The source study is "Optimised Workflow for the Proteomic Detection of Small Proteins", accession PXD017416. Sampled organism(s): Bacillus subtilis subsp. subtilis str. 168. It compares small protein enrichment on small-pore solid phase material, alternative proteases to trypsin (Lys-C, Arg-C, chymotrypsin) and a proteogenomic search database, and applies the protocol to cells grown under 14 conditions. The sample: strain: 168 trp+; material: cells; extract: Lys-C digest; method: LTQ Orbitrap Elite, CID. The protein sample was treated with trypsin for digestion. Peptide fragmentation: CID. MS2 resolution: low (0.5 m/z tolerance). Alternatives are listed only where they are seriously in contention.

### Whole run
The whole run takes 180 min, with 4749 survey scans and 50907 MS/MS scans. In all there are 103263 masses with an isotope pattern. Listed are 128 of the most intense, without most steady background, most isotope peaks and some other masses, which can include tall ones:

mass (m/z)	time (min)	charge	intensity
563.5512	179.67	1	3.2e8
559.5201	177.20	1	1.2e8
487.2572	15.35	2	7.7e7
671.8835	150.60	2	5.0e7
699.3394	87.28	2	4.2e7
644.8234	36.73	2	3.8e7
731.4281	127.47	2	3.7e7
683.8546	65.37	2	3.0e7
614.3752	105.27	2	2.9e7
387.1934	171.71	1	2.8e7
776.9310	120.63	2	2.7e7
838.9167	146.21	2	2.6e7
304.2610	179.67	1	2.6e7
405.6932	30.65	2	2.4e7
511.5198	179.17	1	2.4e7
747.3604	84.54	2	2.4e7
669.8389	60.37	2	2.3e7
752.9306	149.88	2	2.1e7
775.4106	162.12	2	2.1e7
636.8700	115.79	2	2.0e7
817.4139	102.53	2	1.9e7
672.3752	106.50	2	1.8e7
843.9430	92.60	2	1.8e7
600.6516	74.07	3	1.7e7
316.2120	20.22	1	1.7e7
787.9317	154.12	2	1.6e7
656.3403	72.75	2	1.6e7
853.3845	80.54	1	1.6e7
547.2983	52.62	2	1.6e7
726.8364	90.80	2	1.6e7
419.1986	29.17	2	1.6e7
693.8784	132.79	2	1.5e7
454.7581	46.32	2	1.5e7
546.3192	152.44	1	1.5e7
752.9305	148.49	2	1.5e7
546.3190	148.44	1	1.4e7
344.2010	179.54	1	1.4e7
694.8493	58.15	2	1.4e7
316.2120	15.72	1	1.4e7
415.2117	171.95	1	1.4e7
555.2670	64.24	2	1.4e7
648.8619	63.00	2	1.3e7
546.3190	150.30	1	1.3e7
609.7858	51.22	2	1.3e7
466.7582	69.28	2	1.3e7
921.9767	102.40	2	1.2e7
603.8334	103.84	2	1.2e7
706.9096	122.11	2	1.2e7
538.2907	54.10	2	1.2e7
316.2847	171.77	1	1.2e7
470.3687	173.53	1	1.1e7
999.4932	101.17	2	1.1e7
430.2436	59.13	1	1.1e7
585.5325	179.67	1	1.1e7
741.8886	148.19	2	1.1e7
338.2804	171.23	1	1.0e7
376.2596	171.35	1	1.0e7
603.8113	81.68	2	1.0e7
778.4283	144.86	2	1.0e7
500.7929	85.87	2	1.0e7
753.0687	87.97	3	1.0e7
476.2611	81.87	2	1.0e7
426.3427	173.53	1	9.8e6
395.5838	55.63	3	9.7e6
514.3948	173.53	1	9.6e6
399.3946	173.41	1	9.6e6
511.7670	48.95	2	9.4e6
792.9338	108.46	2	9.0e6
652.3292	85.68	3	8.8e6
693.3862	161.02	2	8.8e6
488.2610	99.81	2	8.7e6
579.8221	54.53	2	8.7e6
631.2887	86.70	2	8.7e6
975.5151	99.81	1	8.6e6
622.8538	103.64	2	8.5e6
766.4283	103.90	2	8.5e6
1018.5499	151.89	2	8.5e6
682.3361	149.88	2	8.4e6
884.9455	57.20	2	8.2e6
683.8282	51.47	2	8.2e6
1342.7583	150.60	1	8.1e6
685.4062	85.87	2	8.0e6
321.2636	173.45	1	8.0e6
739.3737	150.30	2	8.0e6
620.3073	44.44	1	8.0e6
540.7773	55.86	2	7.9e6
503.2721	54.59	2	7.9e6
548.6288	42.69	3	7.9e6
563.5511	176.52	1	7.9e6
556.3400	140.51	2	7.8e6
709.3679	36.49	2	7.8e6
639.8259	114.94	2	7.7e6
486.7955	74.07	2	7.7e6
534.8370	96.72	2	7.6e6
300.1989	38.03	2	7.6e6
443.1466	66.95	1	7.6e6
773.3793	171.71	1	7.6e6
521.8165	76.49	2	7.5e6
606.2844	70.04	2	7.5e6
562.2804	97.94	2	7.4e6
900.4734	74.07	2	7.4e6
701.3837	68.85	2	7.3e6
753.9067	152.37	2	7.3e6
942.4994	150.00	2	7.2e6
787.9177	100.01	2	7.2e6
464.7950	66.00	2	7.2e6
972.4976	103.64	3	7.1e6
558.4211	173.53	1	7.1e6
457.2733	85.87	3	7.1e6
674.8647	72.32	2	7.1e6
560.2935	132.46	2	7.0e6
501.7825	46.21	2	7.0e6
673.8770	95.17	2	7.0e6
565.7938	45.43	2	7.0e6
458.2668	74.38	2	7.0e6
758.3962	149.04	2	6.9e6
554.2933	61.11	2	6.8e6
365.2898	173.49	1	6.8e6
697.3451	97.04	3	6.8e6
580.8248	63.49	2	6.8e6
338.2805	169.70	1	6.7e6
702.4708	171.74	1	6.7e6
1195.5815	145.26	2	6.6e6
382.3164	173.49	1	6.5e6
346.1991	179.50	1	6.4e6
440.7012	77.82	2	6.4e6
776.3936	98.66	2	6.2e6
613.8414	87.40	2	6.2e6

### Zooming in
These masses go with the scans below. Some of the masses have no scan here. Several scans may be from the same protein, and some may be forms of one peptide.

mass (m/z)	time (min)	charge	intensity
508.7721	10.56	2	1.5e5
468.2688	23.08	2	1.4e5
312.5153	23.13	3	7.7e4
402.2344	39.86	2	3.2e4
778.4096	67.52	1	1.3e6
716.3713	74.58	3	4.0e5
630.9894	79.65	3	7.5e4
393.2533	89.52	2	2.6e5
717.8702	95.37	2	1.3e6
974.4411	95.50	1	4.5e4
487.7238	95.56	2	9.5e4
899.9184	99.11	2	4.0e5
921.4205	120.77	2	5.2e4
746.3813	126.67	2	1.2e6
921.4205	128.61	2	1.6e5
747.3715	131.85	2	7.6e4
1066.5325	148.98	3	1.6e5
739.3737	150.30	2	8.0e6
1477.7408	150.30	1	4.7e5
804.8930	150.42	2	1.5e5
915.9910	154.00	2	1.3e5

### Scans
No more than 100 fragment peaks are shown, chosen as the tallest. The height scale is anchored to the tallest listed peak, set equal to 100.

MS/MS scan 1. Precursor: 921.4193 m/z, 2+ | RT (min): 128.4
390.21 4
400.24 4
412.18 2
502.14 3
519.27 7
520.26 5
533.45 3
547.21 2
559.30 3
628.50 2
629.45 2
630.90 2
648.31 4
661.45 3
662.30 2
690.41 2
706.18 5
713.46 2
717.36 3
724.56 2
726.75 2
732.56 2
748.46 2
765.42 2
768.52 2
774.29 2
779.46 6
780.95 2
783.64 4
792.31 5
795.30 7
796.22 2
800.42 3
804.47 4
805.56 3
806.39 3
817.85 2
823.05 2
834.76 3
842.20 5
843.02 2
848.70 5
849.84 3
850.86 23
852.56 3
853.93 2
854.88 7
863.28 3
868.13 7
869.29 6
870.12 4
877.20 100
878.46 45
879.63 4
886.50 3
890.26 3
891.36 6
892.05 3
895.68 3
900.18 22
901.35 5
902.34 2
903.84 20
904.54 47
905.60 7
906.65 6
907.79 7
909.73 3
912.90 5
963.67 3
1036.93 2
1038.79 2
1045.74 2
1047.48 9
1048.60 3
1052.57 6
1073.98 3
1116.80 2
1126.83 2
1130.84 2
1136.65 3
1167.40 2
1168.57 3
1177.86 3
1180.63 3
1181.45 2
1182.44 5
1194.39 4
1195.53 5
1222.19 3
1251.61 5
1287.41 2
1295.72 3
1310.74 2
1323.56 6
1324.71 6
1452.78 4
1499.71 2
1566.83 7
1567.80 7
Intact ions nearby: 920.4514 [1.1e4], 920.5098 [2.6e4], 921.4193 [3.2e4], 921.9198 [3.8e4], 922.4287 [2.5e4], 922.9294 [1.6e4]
Interpretation: [Carbamyl]-VTVGFKEDQFEENWA
Confidence: fairly high
From: Uncharacterized protein YusI (yusI, O32175)
Annotated peaks:
390.21 → y(3)
400.24 → b(4)
502.14 → y(4)-NH3
547.21 → b(5)
795.30 → y(6)
796.22 → y(6) iso1
804.47 → b(7)
850.86 → y(14)++
877.20 → b(14)++
1047.48 → b(9)
1048.60 → b(9) iso1
1167.40 → y(9)
1323.56 → b(11)
1324.71 → b(11) iso1
1452.78 → b(12)
1499.71 → y(12)
1566.83 → b(13)
1567.80 → b(13) iso1

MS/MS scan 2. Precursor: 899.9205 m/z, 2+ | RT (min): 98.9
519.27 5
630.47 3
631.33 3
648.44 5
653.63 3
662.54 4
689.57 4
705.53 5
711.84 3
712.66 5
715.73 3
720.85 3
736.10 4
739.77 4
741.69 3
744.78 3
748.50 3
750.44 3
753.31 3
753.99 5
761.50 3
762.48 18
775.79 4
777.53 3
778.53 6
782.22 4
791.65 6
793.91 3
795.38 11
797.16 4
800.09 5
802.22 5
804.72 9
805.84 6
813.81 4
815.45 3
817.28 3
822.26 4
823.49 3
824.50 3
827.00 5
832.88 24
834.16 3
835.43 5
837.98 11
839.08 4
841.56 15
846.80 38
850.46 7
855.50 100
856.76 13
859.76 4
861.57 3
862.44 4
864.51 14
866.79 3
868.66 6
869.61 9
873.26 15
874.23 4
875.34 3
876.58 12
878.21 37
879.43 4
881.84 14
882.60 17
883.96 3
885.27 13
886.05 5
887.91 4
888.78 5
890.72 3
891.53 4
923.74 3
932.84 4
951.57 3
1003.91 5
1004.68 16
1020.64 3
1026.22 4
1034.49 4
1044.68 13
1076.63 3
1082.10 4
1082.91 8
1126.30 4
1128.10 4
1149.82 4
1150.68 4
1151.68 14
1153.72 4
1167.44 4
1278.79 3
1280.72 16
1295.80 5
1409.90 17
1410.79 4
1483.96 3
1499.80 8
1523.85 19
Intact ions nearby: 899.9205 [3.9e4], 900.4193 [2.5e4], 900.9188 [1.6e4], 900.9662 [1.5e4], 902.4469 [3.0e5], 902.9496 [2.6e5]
Against scan 1, this peptide measures about 43.00 Da lighter. The peaks in common include scan 1's y(6) and y(12). Moved by the same mass: scan 1's b(7) to 761.50, b(9) to 1004.68, b(11) to 1280.72, b(12) to 1409.90, b(13) to 1523.85.
Interpretation: VTVGFKEDQFEENWA
Confidence: high
From: Uncharacterized protein YusI (yusI, O32175)
Annotated peaks:
519.27 → y(4)
631.33 → y(5)-NH3
761.50 → b(7)
762.48 → b(13)++
795.38 → y(6)
841.56 → y(14)-H2O++
846.80 → b(14)-H2O++
855.50 → b(14)++
876.58 → b(8)
1004.68 → b(9)
1151.68 → b(10)
1280.72 → b(11)
1409.90 → b(12)
1410.79 → b(12) iso1
1499.80 → y(12)
1523.85 → b(13)

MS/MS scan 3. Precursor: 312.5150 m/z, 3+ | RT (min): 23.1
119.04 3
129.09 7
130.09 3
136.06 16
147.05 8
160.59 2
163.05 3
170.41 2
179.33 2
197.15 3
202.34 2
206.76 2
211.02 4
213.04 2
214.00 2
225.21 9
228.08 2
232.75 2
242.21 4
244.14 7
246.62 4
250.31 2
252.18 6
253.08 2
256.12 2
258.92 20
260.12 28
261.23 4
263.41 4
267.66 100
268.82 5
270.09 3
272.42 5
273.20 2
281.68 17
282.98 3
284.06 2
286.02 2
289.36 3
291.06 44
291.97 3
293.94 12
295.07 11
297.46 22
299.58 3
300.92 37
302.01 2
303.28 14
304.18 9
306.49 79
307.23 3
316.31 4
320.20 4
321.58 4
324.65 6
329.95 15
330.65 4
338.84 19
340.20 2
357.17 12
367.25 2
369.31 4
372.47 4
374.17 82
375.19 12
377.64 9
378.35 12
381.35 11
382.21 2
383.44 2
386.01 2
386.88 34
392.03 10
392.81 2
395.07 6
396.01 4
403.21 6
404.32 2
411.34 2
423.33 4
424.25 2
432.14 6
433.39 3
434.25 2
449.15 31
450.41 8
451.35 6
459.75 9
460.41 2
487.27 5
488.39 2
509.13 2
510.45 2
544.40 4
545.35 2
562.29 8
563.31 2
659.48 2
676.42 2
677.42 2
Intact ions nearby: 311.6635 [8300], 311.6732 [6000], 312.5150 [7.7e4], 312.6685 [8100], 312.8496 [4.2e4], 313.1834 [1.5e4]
Interpretation: YRELNLK
Confidence: high
From: Uncharacterized protein YusI (yusI, O32175)
Annotated peaks:
136.06 → imm. Y
147.05 → y(1)
225.21 → b(3)++
260.12 → y(2)
281.68 → b(4)++
306.49 → prec-H2O+++
320.20 → b(2)
338.84 → b(5)++
357.17 → y(3)-NH3
374.17 → y(3)
375.19 → y(3) iso1
386.88 → y(6)++
449.15 → b(3)
487.27 → y(4)
488.39 → y(4) iso1
562.29 → b(4)
563.31 → b(4) iso1
676.42 → b(5)

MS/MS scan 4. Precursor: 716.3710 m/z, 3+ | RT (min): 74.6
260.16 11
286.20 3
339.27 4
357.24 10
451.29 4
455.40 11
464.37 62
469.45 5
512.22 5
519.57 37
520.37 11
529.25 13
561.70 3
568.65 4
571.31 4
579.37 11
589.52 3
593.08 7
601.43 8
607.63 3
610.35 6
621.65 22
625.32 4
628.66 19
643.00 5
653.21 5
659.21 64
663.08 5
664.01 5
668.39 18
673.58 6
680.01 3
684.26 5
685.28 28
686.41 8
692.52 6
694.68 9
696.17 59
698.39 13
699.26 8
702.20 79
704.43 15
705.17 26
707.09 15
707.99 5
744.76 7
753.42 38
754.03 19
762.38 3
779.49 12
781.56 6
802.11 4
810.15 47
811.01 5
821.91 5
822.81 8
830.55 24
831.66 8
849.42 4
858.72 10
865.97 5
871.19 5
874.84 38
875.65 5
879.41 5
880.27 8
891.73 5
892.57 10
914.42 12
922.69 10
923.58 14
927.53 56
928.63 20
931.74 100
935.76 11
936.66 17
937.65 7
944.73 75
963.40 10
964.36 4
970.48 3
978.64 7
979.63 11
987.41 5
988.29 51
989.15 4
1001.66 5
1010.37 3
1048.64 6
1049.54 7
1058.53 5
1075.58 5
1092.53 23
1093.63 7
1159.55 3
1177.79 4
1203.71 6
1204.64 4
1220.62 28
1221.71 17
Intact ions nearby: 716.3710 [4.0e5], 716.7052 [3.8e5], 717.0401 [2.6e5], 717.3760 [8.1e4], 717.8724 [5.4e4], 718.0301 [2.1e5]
Interpretation: [Carbamyl]-EINEIHIAEQPPSKEELK
Confidence: fairly high
From: Uncharacterized protein YusI (yusI, O32175)
Annotated peaks:
260.16 → y(2)
286.20 → b(2)
464.37 → y(8)++
512.22 → b(4)-NH3
529.25 → b(4)
621.65 → y(16)+++
625.32 → b(5)-NH3
628.66 → y(11)++
659.21 → b(11)++ or y(17)+++
685.28 → y(12)++
753.42 → y(13)++
762.38 → b(6)-NH3
779.49 → b(6)
810.15 → y(14)++
830.55 → y(7)
831.66 → y(7) iso1
874.84 → y(15)++
892.57 → b(7)
922.69 → y(16)-H2O++
927.53 → y(8)
928.63 → y(8) iso1
931.74 → y(16)++
944.73 → b(16)++
963.40 → b(8)
964.36 → b(8) iso1
988.29 → y(17)++
1092.53 → b(9)
1093.63 → b(9) iso1
1220.62 → b(10)
1221.71 → b(10) iso1

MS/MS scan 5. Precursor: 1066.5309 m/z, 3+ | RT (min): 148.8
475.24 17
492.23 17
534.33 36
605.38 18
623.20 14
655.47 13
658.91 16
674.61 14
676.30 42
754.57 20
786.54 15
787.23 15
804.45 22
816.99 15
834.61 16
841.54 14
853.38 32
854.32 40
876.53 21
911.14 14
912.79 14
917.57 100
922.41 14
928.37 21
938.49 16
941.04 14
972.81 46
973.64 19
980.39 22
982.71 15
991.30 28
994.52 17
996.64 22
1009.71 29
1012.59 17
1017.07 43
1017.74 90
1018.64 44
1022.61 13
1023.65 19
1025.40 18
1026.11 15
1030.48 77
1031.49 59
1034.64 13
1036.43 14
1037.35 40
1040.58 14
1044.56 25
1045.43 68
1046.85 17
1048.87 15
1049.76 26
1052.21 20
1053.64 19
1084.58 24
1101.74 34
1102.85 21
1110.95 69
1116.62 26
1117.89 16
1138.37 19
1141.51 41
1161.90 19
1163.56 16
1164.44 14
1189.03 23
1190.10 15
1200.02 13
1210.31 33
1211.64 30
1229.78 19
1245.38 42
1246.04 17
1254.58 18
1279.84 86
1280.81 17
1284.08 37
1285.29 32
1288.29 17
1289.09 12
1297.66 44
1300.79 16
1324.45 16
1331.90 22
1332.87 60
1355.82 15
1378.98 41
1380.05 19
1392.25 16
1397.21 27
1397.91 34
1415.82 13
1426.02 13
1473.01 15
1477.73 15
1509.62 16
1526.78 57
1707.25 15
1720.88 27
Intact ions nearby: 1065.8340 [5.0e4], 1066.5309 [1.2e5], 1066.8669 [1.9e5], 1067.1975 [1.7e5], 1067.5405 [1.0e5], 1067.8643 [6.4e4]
Interpretation: [Carbamyl]-EKGYAVGQFNLNNLEFTQAILQAAEEEK
Confidence: low
From: Probable fructose-bisphosphate aldolase (fbaA, P13243), if the peptide is right
Annotated peaks:
534.33 → y(4)
605.38 → y(5)
676.30 → y(6)
804.45 → y(7)
876.53 → b(8)
917.57 → y(8)
1012.59 → y(9)-H2O
1023.65 → b(9)
1030.48 → y(9)
1031.49 → y(9) iso1
1084.58 → b(19)++ or y(10)-NH3
1101.74 → y(10)
1102.85 → y(10) iso1
1141.51 → b(20)++
1161.90 → y(20)++
1229.78 → y(11)
1254.58 → y(22)++
1332.87 → b(24)++
1397.21 → b(25)++
1477.73 → y(13)
1720.88 → b(15)

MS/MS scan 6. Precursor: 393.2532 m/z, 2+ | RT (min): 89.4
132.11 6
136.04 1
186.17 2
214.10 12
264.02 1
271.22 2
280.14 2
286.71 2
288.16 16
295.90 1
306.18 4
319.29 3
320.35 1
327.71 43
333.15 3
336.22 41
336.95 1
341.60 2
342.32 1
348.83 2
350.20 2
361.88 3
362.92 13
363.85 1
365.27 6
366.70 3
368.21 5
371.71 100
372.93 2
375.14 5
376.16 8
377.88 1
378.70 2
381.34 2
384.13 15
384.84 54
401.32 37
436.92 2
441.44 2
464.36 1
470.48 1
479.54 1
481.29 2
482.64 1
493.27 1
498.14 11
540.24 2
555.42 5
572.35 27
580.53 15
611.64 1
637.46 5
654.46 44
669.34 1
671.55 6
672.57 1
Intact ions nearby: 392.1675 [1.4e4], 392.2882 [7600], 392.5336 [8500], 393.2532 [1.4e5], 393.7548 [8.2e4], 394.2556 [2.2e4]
Interpretation: NAKAILR
Confidence: very low
From: Phosphopantetheine adenylyltransferase (coaD, O34797), if the peptide is right
Annotated peaks:
186.17 → b(2)
288.16 → y(2)
336.22 → y(6)++
368.21 → b(4)-NH3
401.32 → y(3)
498.14 → b(5)
671.55 → y(6)
672.57 → y(6) iso1

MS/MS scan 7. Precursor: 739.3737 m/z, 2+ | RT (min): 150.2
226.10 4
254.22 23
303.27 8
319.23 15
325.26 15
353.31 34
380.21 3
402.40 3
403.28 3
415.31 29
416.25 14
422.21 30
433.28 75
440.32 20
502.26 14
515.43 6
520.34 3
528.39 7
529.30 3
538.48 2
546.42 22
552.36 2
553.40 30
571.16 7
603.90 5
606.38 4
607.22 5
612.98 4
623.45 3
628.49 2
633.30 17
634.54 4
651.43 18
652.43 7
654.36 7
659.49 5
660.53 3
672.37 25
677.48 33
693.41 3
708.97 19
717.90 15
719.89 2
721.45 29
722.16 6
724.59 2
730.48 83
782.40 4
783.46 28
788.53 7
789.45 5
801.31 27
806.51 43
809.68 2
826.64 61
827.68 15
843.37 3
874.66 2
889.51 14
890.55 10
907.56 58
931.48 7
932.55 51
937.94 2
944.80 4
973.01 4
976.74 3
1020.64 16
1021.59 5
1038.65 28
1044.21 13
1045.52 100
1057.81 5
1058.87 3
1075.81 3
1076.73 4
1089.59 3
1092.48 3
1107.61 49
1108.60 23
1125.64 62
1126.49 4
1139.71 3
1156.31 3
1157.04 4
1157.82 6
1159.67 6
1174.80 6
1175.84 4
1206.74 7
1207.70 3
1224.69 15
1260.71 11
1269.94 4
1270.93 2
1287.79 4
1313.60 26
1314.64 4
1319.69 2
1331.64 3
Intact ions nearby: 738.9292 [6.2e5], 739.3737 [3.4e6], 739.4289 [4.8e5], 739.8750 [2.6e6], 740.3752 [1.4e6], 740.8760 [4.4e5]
Interpretation: [Carbamyl]-PLVSMTEMLNTAK
Confidence: fairly high
From: Probable fructose-bisphosphate aldolase (fbaA, P13243)
Annotated peaks:
254.22 → b(2)
319.23 → y(3)
325.26 → a(3)
353.31 → b(3)
415.31 → y(4)-H2O
422.21 → b(4)-H2O
433.28 → y(4)
440.32 → b(4)
528.39 → y(5)-H2O
546.42 → y(5)
553.40 → b(5)-H2O
612.98 → y(11)++
654.36 → b(6)-H2O
659.49 → y(6)-H2O
672.37 → b(6)
677.48 → y(6)
730.48 → prec-H2O++
783.46 → b(7)-H2O
788.53 → y(7)-H2O
806.51 → y(7)
889.51 → y(8)-H2O
907.56 → y(8)
932.55 → b(8)
1020.64 → y(9)-H2O
1038.65 → y(9)
1045.52 → b(9)
1125.64 → y(10)
1126.49 → y(10) iso1
1159.67 → b(10)
1206.74 → y(11)-H2O
1224.69 → y(11)
1260.71 → b(11)
1319.69 → y(12)-H2O
1331.64 → b(12)

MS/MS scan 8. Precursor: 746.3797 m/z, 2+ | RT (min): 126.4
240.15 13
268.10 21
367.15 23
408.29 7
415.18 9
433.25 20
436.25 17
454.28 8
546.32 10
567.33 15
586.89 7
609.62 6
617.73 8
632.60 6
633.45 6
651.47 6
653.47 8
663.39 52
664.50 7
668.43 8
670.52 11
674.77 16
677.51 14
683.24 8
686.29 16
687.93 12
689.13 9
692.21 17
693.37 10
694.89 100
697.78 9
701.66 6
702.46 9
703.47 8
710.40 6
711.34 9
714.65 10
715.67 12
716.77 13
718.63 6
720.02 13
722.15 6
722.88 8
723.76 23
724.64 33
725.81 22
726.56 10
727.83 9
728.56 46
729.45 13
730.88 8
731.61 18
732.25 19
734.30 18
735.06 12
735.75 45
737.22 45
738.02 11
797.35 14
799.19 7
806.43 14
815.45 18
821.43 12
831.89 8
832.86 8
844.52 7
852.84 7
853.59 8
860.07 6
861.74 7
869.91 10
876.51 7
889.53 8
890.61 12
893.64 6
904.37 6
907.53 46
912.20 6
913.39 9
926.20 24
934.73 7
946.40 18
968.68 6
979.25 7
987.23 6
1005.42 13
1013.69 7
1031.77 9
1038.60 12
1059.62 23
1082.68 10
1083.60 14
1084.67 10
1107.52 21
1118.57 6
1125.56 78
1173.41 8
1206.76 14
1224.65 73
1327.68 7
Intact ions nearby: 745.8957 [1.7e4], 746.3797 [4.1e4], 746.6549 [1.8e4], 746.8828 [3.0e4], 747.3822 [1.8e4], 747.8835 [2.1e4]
Relative to scan 7, the neutral mass is about 14.01 Da heavier. The peaks in common include that scan's y(4), y(5), y(6), y(7), y(8), y(9), y(10) and y(11). Moved by the same mass: scan 7's b(2) to 268.10, b(3) to 367.15, b(4) to 454.28, b(6) to 686.29, b(8) to 946.40.
Interpretation: [Carbamidomethyl]-PLVSMTEMLNTAK
Confidence: low
From: Probable fructose-bisphosphate aldolase (fbaA, P13243), if the peptide is right
Annotated peaks:
240.15 → a(2)
268.10 → b(2)
367.15 → b(3)
433.25 → y(4)
436.25 → b(4)-H2O
454.28 → b(4)
546.32 → y(5)
567.33 → b(5)-H2O
668.43 → b(6)-H2O
677.51 → y(6)
686.29 → b(6)
737.22 → prec-H2O++
797.35 → b(7)-H2O
806.43 → y(7)
815.45 → b(7)
907.53 → y(8)
946.40 → b(8)
1038.60 → y(9)
1059.62 → b(9)
1107.52 → y(10)-H2O
1125.56 → y(10)
1224.65 → y(11)
1327.68 → b(12)-H2O

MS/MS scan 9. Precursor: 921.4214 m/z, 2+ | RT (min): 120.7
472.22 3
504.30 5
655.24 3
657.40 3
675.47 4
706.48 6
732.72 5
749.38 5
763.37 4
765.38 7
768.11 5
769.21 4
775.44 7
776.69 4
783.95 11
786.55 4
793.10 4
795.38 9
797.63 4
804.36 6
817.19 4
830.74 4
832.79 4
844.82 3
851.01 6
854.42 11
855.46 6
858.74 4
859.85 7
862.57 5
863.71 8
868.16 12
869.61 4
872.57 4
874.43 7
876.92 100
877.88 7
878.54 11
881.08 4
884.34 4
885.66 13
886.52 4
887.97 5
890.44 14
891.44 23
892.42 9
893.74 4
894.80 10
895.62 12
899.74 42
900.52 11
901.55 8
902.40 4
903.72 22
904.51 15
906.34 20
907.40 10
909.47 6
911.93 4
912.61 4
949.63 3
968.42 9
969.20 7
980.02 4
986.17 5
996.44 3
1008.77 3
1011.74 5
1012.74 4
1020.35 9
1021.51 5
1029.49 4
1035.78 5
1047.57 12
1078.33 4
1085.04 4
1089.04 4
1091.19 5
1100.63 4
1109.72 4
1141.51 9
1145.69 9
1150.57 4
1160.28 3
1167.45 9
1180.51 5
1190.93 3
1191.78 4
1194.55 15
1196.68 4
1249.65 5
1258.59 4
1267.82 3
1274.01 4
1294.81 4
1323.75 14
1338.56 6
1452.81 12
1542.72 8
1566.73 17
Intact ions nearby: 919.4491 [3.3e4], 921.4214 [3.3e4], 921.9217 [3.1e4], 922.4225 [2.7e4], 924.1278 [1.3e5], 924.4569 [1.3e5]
Same precursor as scan 1, but 8 min earlier. A modification may sit on another residue here, which would move the fragments between the two sites. Shared peaks include that scan's b(7), b(9), b(11), b(12), b(13), b(14)++, y(6) and y(9).
Interpretation: VTVGFK[Carbamyl]EDQFEENWA
Confidence: fairly high
From: Uncharacterized protein YusI (yusI, O32175)
Annotated peaks:
504.30 → b(5)
657.40 → b(6)-H2O
675.47 → b(6)
783.95 → b(13)++
786.55 → b(7)-H2O
795.38 → y(6)
804.36 → b(7)
876.92 → b(14)++
891.44 → a(8)
906.34 → y(7)-NH3
907.40 → y(7)-NH3 iso1
1029.49 → b(9)-H2O
1047.57 → b(9)
1150.57 → y(9)-NH3
1167.45 → y(9)
1194.55 → b(10)
1323.75 → b(11)
1338.56 → y(10)
1452.81 → b(12)
1542.72 → y(12)
1566.73 → b(13)

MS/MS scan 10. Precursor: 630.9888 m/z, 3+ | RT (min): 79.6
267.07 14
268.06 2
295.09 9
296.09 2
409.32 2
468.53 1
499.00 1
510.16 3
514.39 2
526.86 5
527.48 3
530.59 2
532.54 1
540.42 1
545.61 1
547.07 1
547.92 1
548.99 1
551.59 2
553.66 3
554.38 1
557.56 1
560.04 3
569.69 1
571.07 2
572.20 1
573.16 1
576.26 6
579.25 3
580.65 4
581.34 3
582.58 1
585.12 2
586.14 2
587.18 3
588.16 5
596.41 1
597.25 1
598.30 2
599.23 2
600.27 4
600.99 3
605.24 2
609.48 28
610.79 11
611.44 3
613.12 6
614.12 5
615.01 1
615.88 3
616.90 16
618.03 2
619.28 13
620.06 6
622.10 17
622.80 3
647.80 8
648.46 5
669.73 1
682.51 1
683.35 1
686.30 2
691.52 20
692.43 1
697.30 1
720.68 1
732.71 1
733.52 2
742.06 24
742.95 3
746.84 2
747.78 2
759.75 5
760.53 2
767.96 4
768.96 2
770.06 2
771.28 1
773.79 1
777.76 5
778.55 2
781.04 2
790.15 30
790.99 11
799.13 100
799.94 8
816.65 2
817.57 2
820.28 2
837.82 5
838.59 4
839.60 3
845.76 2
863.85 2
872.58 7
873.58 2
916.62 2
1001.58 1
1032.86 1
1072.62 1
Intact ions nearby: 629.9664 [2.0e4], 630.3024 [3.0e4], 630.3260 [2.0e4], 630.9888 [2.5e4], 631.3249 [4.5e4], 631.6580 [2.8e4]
Interpretation: FFNTSGMK[Carbamyl]YRELNLK
Confidence: fairly high
From: Uncharacterized protein YusI (yusI, O32175)
Annotated peaks:
267.07 → a(2)
295.09 → b(2)
510.16 → b(4)
579.25 → b(5)-H2O
610.79 → y(9)-NH3++ or y(9)-H2O++
619.28 → y(9)++
647.80 → y(10)++
691.52 → y(11)++
742.06 → y(12)++
790.15 → y(13)-H2O++
799.13 → y(13)++
872.58 → y(14)++

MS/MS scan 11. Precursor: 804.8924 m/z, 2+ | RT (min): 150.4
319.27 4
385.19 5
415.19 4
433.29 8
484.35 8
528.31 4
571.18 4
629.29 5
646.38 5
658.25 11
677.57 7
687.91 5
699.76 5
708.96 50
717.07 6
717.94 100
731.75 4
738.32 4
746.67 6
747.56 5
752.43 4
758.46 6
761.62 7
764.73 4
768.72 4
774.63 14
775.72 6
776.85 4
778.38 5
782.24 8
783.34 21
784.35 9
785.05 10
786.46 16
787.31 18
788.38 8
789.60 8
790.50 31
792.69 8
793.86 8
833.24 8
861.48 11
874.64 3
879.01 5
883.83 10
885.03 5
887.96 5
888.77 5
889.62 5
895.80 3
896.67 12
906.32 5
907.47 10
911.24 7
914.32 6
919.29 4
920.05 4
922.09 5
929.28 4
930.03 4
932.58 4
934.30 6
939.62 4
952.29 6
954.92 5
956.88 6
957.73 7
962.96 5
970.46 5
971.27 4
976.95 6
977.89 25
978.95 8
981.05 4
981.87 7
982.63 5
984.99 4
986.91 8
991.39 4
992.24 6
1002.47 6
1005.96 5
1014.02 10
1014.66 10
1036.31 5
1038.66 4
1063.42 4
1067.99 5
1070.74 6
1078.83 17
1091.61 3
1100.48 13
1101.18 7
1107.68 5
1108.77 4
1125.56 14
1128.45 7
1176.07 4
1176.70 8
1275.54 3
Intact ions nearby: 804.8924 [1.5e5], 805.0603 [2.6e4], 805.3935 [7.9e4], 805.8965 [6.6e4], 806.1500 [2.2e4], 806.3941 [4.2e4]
Against scan 7, this peptide measures about 131.04 Da heavier. Recurring here: that scan's y(3), y(4), y(8), y(9) and y(10). Shifted by that mass: scan 7's b(2) to 385.19 (b(3) here), b(3) to 484.35 (b(4) here), b(4) to 571.18 (b(5) here), b(8) to 1063.42 (b(9) here), b(9) to 1176.70 (b(10) here).
Interpretation: [Carbamyl]-MPLVSMTEMLNTAK
Confidence: fairly high
From: Probable fructose-bisphosphate aldolase (fbaA, P13243)
Annotated peaks:
319.27 → y(3)
385.19 → b(3)
433.29 → y(4)
484.35 → b(4)
528.31 → y(5)-H2O
571.18 → b(5)
708.96 → y(13)-H2O++
717.94 → y(13)++
907.47 → y(8)
932.58 → b(8)
1038.66 → y(9)
1063.42 → b(9)
1125.56 → y(10)
1176.70 → b(10)

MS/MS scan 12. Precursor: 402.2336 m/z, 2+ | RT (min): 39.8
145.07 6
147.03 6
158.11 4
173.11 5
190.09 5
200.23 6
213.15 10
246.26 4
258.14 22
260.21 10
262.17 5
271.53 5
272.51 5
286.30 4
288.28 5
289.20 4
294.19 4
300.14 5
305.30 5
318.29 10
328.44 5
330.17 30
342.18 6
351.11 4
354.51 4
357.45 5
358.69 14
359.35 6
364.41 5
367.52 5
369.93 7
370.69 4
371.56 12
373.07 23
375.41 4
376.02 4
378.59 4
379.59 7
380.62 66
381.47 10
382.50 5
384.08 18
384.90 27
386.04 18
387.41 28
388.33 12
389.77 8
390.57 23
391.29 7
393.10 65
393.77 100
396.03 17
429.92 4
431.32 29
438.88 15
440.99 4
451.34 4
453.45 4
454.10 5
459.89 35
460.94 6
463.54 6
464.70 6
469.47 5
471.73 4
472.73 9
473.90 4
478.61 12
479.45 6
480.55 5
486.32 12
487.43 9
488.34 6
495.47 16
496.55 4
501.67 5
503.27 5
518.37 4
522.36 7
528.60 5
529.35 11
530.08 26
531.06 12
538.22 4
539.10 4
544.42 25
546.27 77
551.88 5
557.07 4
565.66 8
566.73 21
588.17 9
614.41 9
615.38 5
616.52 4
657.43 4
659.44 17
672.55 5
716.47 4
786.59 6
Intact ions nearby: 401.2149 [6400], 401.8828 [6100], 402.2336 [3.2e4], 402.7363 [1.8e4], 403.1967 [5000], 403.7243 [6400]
Interpretation: SGLDLK[Carbamyl]K
Confidence: low
Alternative assignments: SGLDLKK[Carbamyl] (very low)
The doubt is over which residue is modified.
From: Uncharacterized protein YusI (yusI, O32175)
Annotated peaks, assuming the first:
145.07 → b(2)
147.03 → y(1)
258.14 → b(3)
318.29 → y(2)
330.17 → y(5)++
358.69 → y(6)++
373.07 → b(4)
393.10 → prec-H2O++
431.32 → y(3)
486.32 → b(5)
529.35 → y(4)-NH3
546.27 → y(4)
657.43 → b(6)
659.44 → y(5)
716.47 → y(6)

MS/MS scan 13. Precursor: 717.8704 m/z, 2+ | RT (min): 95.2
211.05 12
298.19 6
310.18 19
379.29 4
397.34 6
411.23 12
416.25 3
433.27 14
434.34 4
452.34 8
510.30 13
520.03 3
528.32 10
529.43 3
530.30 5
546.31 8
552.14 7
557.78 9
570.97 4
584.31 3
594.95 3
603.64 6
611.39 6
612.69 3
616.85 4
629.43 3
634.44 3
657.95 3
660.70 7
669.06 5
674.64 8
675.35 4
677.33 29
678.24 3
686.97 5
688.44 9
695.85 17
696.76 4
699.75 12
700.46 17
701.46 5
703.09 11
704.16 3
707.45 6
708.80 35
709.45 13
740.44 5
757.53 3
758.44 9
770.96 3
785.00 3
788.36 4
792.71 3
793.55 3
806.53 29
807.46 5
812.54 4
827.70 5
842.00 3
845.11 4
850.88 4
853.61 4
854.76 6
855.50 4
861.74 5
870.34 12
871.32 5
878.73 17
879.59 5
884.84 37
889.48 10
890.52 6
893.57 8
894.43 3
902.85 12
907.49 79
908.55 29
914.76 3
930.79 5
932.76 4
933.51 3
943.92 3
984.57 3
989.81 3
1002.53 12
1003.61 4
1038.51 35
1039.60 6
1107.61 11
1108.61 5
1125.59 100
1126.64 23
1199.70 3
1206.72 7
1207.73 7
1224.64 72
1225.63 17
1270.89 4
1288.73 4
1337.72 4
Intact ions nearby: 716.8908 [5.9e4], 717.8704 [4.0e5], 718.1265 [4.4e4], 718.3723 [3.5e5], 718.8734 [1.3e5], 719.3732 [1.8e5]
Against scan 7, the neutral mass is about 43.01 Da lighter. The peaks in common include scan 7's y(4), y(5), y(6), y(7), y(8), y(9), y(10) and y(11). Moved by the same mass: that scan's b(2) to 211.05, b(3) to 310.18, b(4) to 397.34, b(6) to 629.43, b(8) to 889.48.
Interpretation: PLVSMTEMLNTAK
Confidence: high
From: Probable fructose-bisphosphate aldolase (fbaA, P13243)
Annotated peaks:
211.05 → b(2)
310.18 → b(3)
379.29 → b(4)-H2O
397.34 → b(4)
416.25 → y(4)-NH3
433.27 → y(4)
434.34 → y(4) iso1
510.30 → b(5)-H2O
528.32 → b(5)
529.43 → b(5) iso1
546.31 → y(5)
611.39 → b(6)-H2O
629.43 → b(6)
677.33 → y(6)
678.24 → y(6) iso1
708.80 → prec-H2O++
740.44 → b(7)-H2O
758.44 → b(7)
788.36 → y(7)-H2O
806.53 → y(7)
807.46 → y(7) iso1
889.48 → b(8)
907.49 → y(8)
908.55 → y(8) iso1
984.57 → b(9)-H2O
1002.53 → b(9)
1003.61 → b(9) iso1
1038.51 → y(9)
1039.60 → y(9) iso1
1107.61 → y(10)-H2O
1125.59 → y(10)
1126.64 → y(10) iso1
1199.70 → b(11)-H2O
1224.64 → y(11)
1225.63 → y(11) iso1
1288.73 → b(12)
1337.72 → y(12)

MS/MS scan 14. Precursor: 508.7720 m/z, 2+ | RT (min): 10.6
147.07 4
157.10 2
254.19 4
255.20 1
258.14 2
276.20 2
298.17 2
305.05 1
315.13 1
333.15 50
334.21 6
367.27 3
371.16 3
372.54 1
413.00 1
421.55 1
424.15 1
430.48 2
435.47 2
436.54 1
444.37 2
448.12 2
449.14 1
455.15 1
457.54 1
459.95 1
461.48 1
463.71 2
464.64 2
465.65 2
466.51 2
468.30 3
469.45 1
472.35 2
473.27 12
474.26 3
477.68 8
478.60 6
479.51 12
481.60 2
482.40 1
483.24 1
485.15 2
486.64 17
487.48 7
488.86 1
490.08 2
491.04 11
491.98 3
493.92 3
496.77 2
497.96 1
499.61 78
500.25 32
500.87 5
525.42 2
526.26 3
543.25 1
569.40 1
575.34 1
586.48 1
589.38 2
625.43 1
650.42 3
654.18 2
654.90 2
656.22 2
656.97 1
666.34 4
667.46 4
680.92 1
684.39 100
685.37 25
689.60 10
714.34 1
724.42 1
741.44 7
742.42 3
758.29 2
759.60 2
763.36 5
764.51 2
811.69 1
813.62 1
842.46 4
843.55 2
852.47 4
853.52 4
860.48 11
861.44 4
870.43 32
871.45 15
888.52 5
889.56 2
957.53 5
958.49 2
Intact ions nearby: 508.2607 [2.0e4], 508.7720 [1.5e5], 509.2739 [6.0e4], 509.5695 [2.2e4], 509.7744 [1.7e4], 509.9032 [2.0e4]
Interpretation: RPLTTDGEK
Confidence: high
From: Uncharacterized protein YusI (yusI, O32175)
Annotated peaks:
147.07 → y(1)
254.19 → b(2)
258.14 → y(2)-H2O
333.15 → y(3)
367.27 → b(3)
468.30 → b(4)
469.45 → b(4) iso1
499.61 → prec-H2O++
650.42 → y(6)
666.34 → b(6)-H2O
684.39 → b(6)
685.37 → b(6) iso1
741.44 → b(7)
742.42 → b(7) iso1
763.36 → y(7)
764.51 → y(7) iso1
852.47 → b(8)-H2O
860.48 → y(8)
861.44 → y(8) iso1
870.43 → b(8)
871.45 → b(8) iso1

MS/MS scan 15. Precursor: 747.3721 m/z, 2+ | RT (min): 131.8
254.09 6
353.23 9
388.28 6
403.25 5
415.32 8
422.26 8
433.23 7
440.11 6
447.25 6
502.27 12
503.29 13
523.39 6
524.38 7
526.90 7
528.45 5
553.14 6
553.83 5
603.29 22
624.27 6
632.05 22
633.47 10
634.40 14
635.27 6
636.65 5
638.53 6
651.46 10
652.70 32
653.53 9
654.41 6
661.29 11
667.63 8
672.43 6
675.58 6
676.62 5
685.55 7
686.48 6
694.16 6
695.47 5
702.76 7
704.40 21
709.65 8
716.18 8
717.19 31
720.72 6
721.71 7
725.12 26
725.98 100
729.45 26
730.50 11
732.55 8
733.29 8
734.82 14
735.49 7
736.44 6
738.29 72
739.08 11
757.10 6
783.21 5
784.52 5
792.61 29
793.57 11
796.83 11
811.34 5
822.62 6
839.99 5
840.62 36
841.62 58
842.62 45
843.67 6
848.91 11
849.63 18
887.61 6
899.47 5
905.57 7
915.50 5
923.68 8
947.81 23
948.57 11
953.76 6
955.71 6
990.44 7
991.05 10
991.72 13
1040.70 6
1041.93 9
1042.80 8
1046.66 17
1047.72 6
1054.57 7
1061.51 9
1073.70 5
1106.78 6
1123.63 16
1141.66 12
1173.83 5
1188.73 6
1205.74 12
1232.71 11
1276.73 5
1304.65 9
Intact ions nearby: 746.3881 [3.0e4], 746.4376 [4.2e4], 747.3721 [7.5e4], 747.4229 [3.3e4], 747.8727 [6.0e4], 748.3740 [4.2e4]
Compared with scan 7, the neutral mass is about 16.00 Da heavier. Shared peaks include that scan's b(2), b(3), b(4), b(6) and y(4). Shifted by that mass: scan 7's b(9) to 1061.51, b(11) to 1276.73, y(8) to 923.68, y(9) to 1054.57, y(10) to 1141.66.
Interpretation: [Carbamyl]-PLVSMTEM[Oxidation]LNTAK
Confidence: fairly high
From: Probable fructose-bisphosphate aldolase (fbaA, P13243)
Annotated peaks:
254.09 → b(2)
353.23 → b(3)
415.32 → y(4)-H2O
422.26 → b(4)-H2O
433.23 → y(4)
440.11 → b(4)
553.14 → b(5)-H2O
672.43 → b(6)
738.29 → prec-H2O++
905.57 → y(8)-H2O
923.68 → y(8)
1054.57 → y(9)
1061.51 → b(9)
1141.66 → y(10)
1276.73 → b(11)

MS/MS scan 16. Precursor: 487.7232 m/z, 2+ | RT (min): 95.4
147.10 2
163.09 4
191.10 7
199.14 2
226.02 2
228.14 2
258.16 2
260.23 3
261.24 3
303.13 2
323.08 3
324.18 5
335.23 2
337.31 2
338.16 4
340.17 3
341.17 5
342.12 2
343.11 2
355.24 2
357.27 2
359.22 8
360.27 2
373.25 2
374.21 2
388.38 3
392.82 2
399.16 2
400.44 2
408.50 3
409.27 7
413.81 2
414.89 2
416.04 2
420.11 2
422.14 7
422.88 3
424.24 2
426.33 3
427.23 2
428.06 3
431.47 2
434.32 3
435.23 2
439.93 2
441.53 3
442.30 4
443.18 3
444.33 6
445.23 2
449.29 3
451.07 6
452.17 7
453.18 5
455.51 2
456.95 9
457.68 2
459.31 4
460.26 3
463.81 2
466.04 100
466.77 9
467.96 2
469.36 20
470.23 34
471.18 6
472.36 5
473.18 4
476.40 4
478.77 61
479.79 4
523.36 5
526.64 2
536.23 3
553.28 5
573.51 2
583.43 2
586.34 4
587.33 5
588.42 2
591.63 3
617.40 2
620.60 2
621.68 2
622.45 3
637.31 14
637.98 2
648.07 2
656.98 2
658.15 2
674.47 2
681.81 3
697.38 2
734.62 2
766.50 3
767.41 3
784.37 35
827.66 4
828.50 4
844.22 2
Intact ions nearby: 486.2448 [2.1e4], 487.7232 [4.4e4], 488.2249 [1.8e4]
Interpretation: [Carbamyl]-FFNTSGMK
Confidence: fairly high
From: Uncharacterized protein YusI (yusI, O32175)
Annotated peaks:
163.09 → a(1)
191.10 → b(1)
335.23 → y(3)
338.16 → b(2)
422.14 → y(4)
424.24 → a(3)
452.17 → b(3)
478.77 → prec-H2O++
523.36 → y(5)
536.23 → b(4)-NH3
553.28 → b(4)
637.31 → y(6)
784.37 → y(7)

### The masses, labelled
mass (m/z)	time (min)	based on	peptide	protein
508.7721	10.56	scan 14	RPLTTDGEK	yusI
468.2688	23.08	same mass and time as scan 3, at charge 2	YRELNLK	yusI
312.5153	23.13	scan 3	YRELNLK	yusI
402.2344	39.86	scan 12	SGLDLK[Carbamyl]K (site uncertain)	yusI
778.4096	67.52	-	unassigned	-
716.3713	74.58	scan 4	[Carbamyl]-EINEIHIAEQPPSKEELK	yusI
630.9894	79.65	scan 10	FFNTSGMK[Carbamyl]YRELNLK	yusI
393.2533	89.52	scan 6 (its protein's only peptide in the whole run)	NAKAILR (only a guess)	coaD, if the peptide is right (rests on one peptide)
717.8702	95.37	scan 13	PLVSMTEMLNTAK	fbaA
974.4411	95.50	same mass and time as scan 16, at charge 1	[Carbamyl]-FFNTSGMK	yusI
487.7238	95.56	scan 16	[Carbamyl]-FFNTSGMK	yusI
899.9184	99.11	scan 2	VTVGFKEDQFEENWA	yusI
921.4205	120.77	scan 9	VTVGFK[Carbamyl]EDQFEENWA	yusI
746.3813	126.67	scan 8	[Carbamidomethyl]-PLVSMTEMLNTAK (uncertain)	fbaA, if the peptide is right
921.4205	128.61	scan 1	[Carbamyl]-VTVGFKEDQFEENWA	yusI
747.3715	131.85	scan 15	[Carbamyl]-PLVSMTEM[Oxidation]LNTAK	fbaA
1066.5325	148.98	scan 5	[Carbamyl]-EKGYAVGQFNLNNLEFTQAILQAAEEEK (only a guess)	fbaA, if the peptide is right
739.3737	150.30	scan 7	[Carbamyl]-PLVSMTEMLNTAK	fbaA
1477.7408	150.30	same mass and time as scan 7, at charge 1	[Carbamyl]-PLVSMTEMLNTAK	fbaA
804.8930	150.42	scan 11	[Carbamyl]-MPLVSMTEMLNTAK	fbaA
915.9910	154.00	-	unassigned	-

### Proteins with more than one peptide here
- Scans 1, 2, 3, 4, 9, 10, 12, 14 and 16: 7 peptides of Uncharacterized protein YusI (yusI, O32175). These scans cover residues 27-44, 50-71 and 95-118 of its 118 residues.
- Scans 7, 11, 13 and 15: 2 peptides of Probable fructose-bisphosphate aldolase (fbaA, P13243). These scans cover residues 1-14 of its 285 residues. Scans 5 and 8 may belong here too.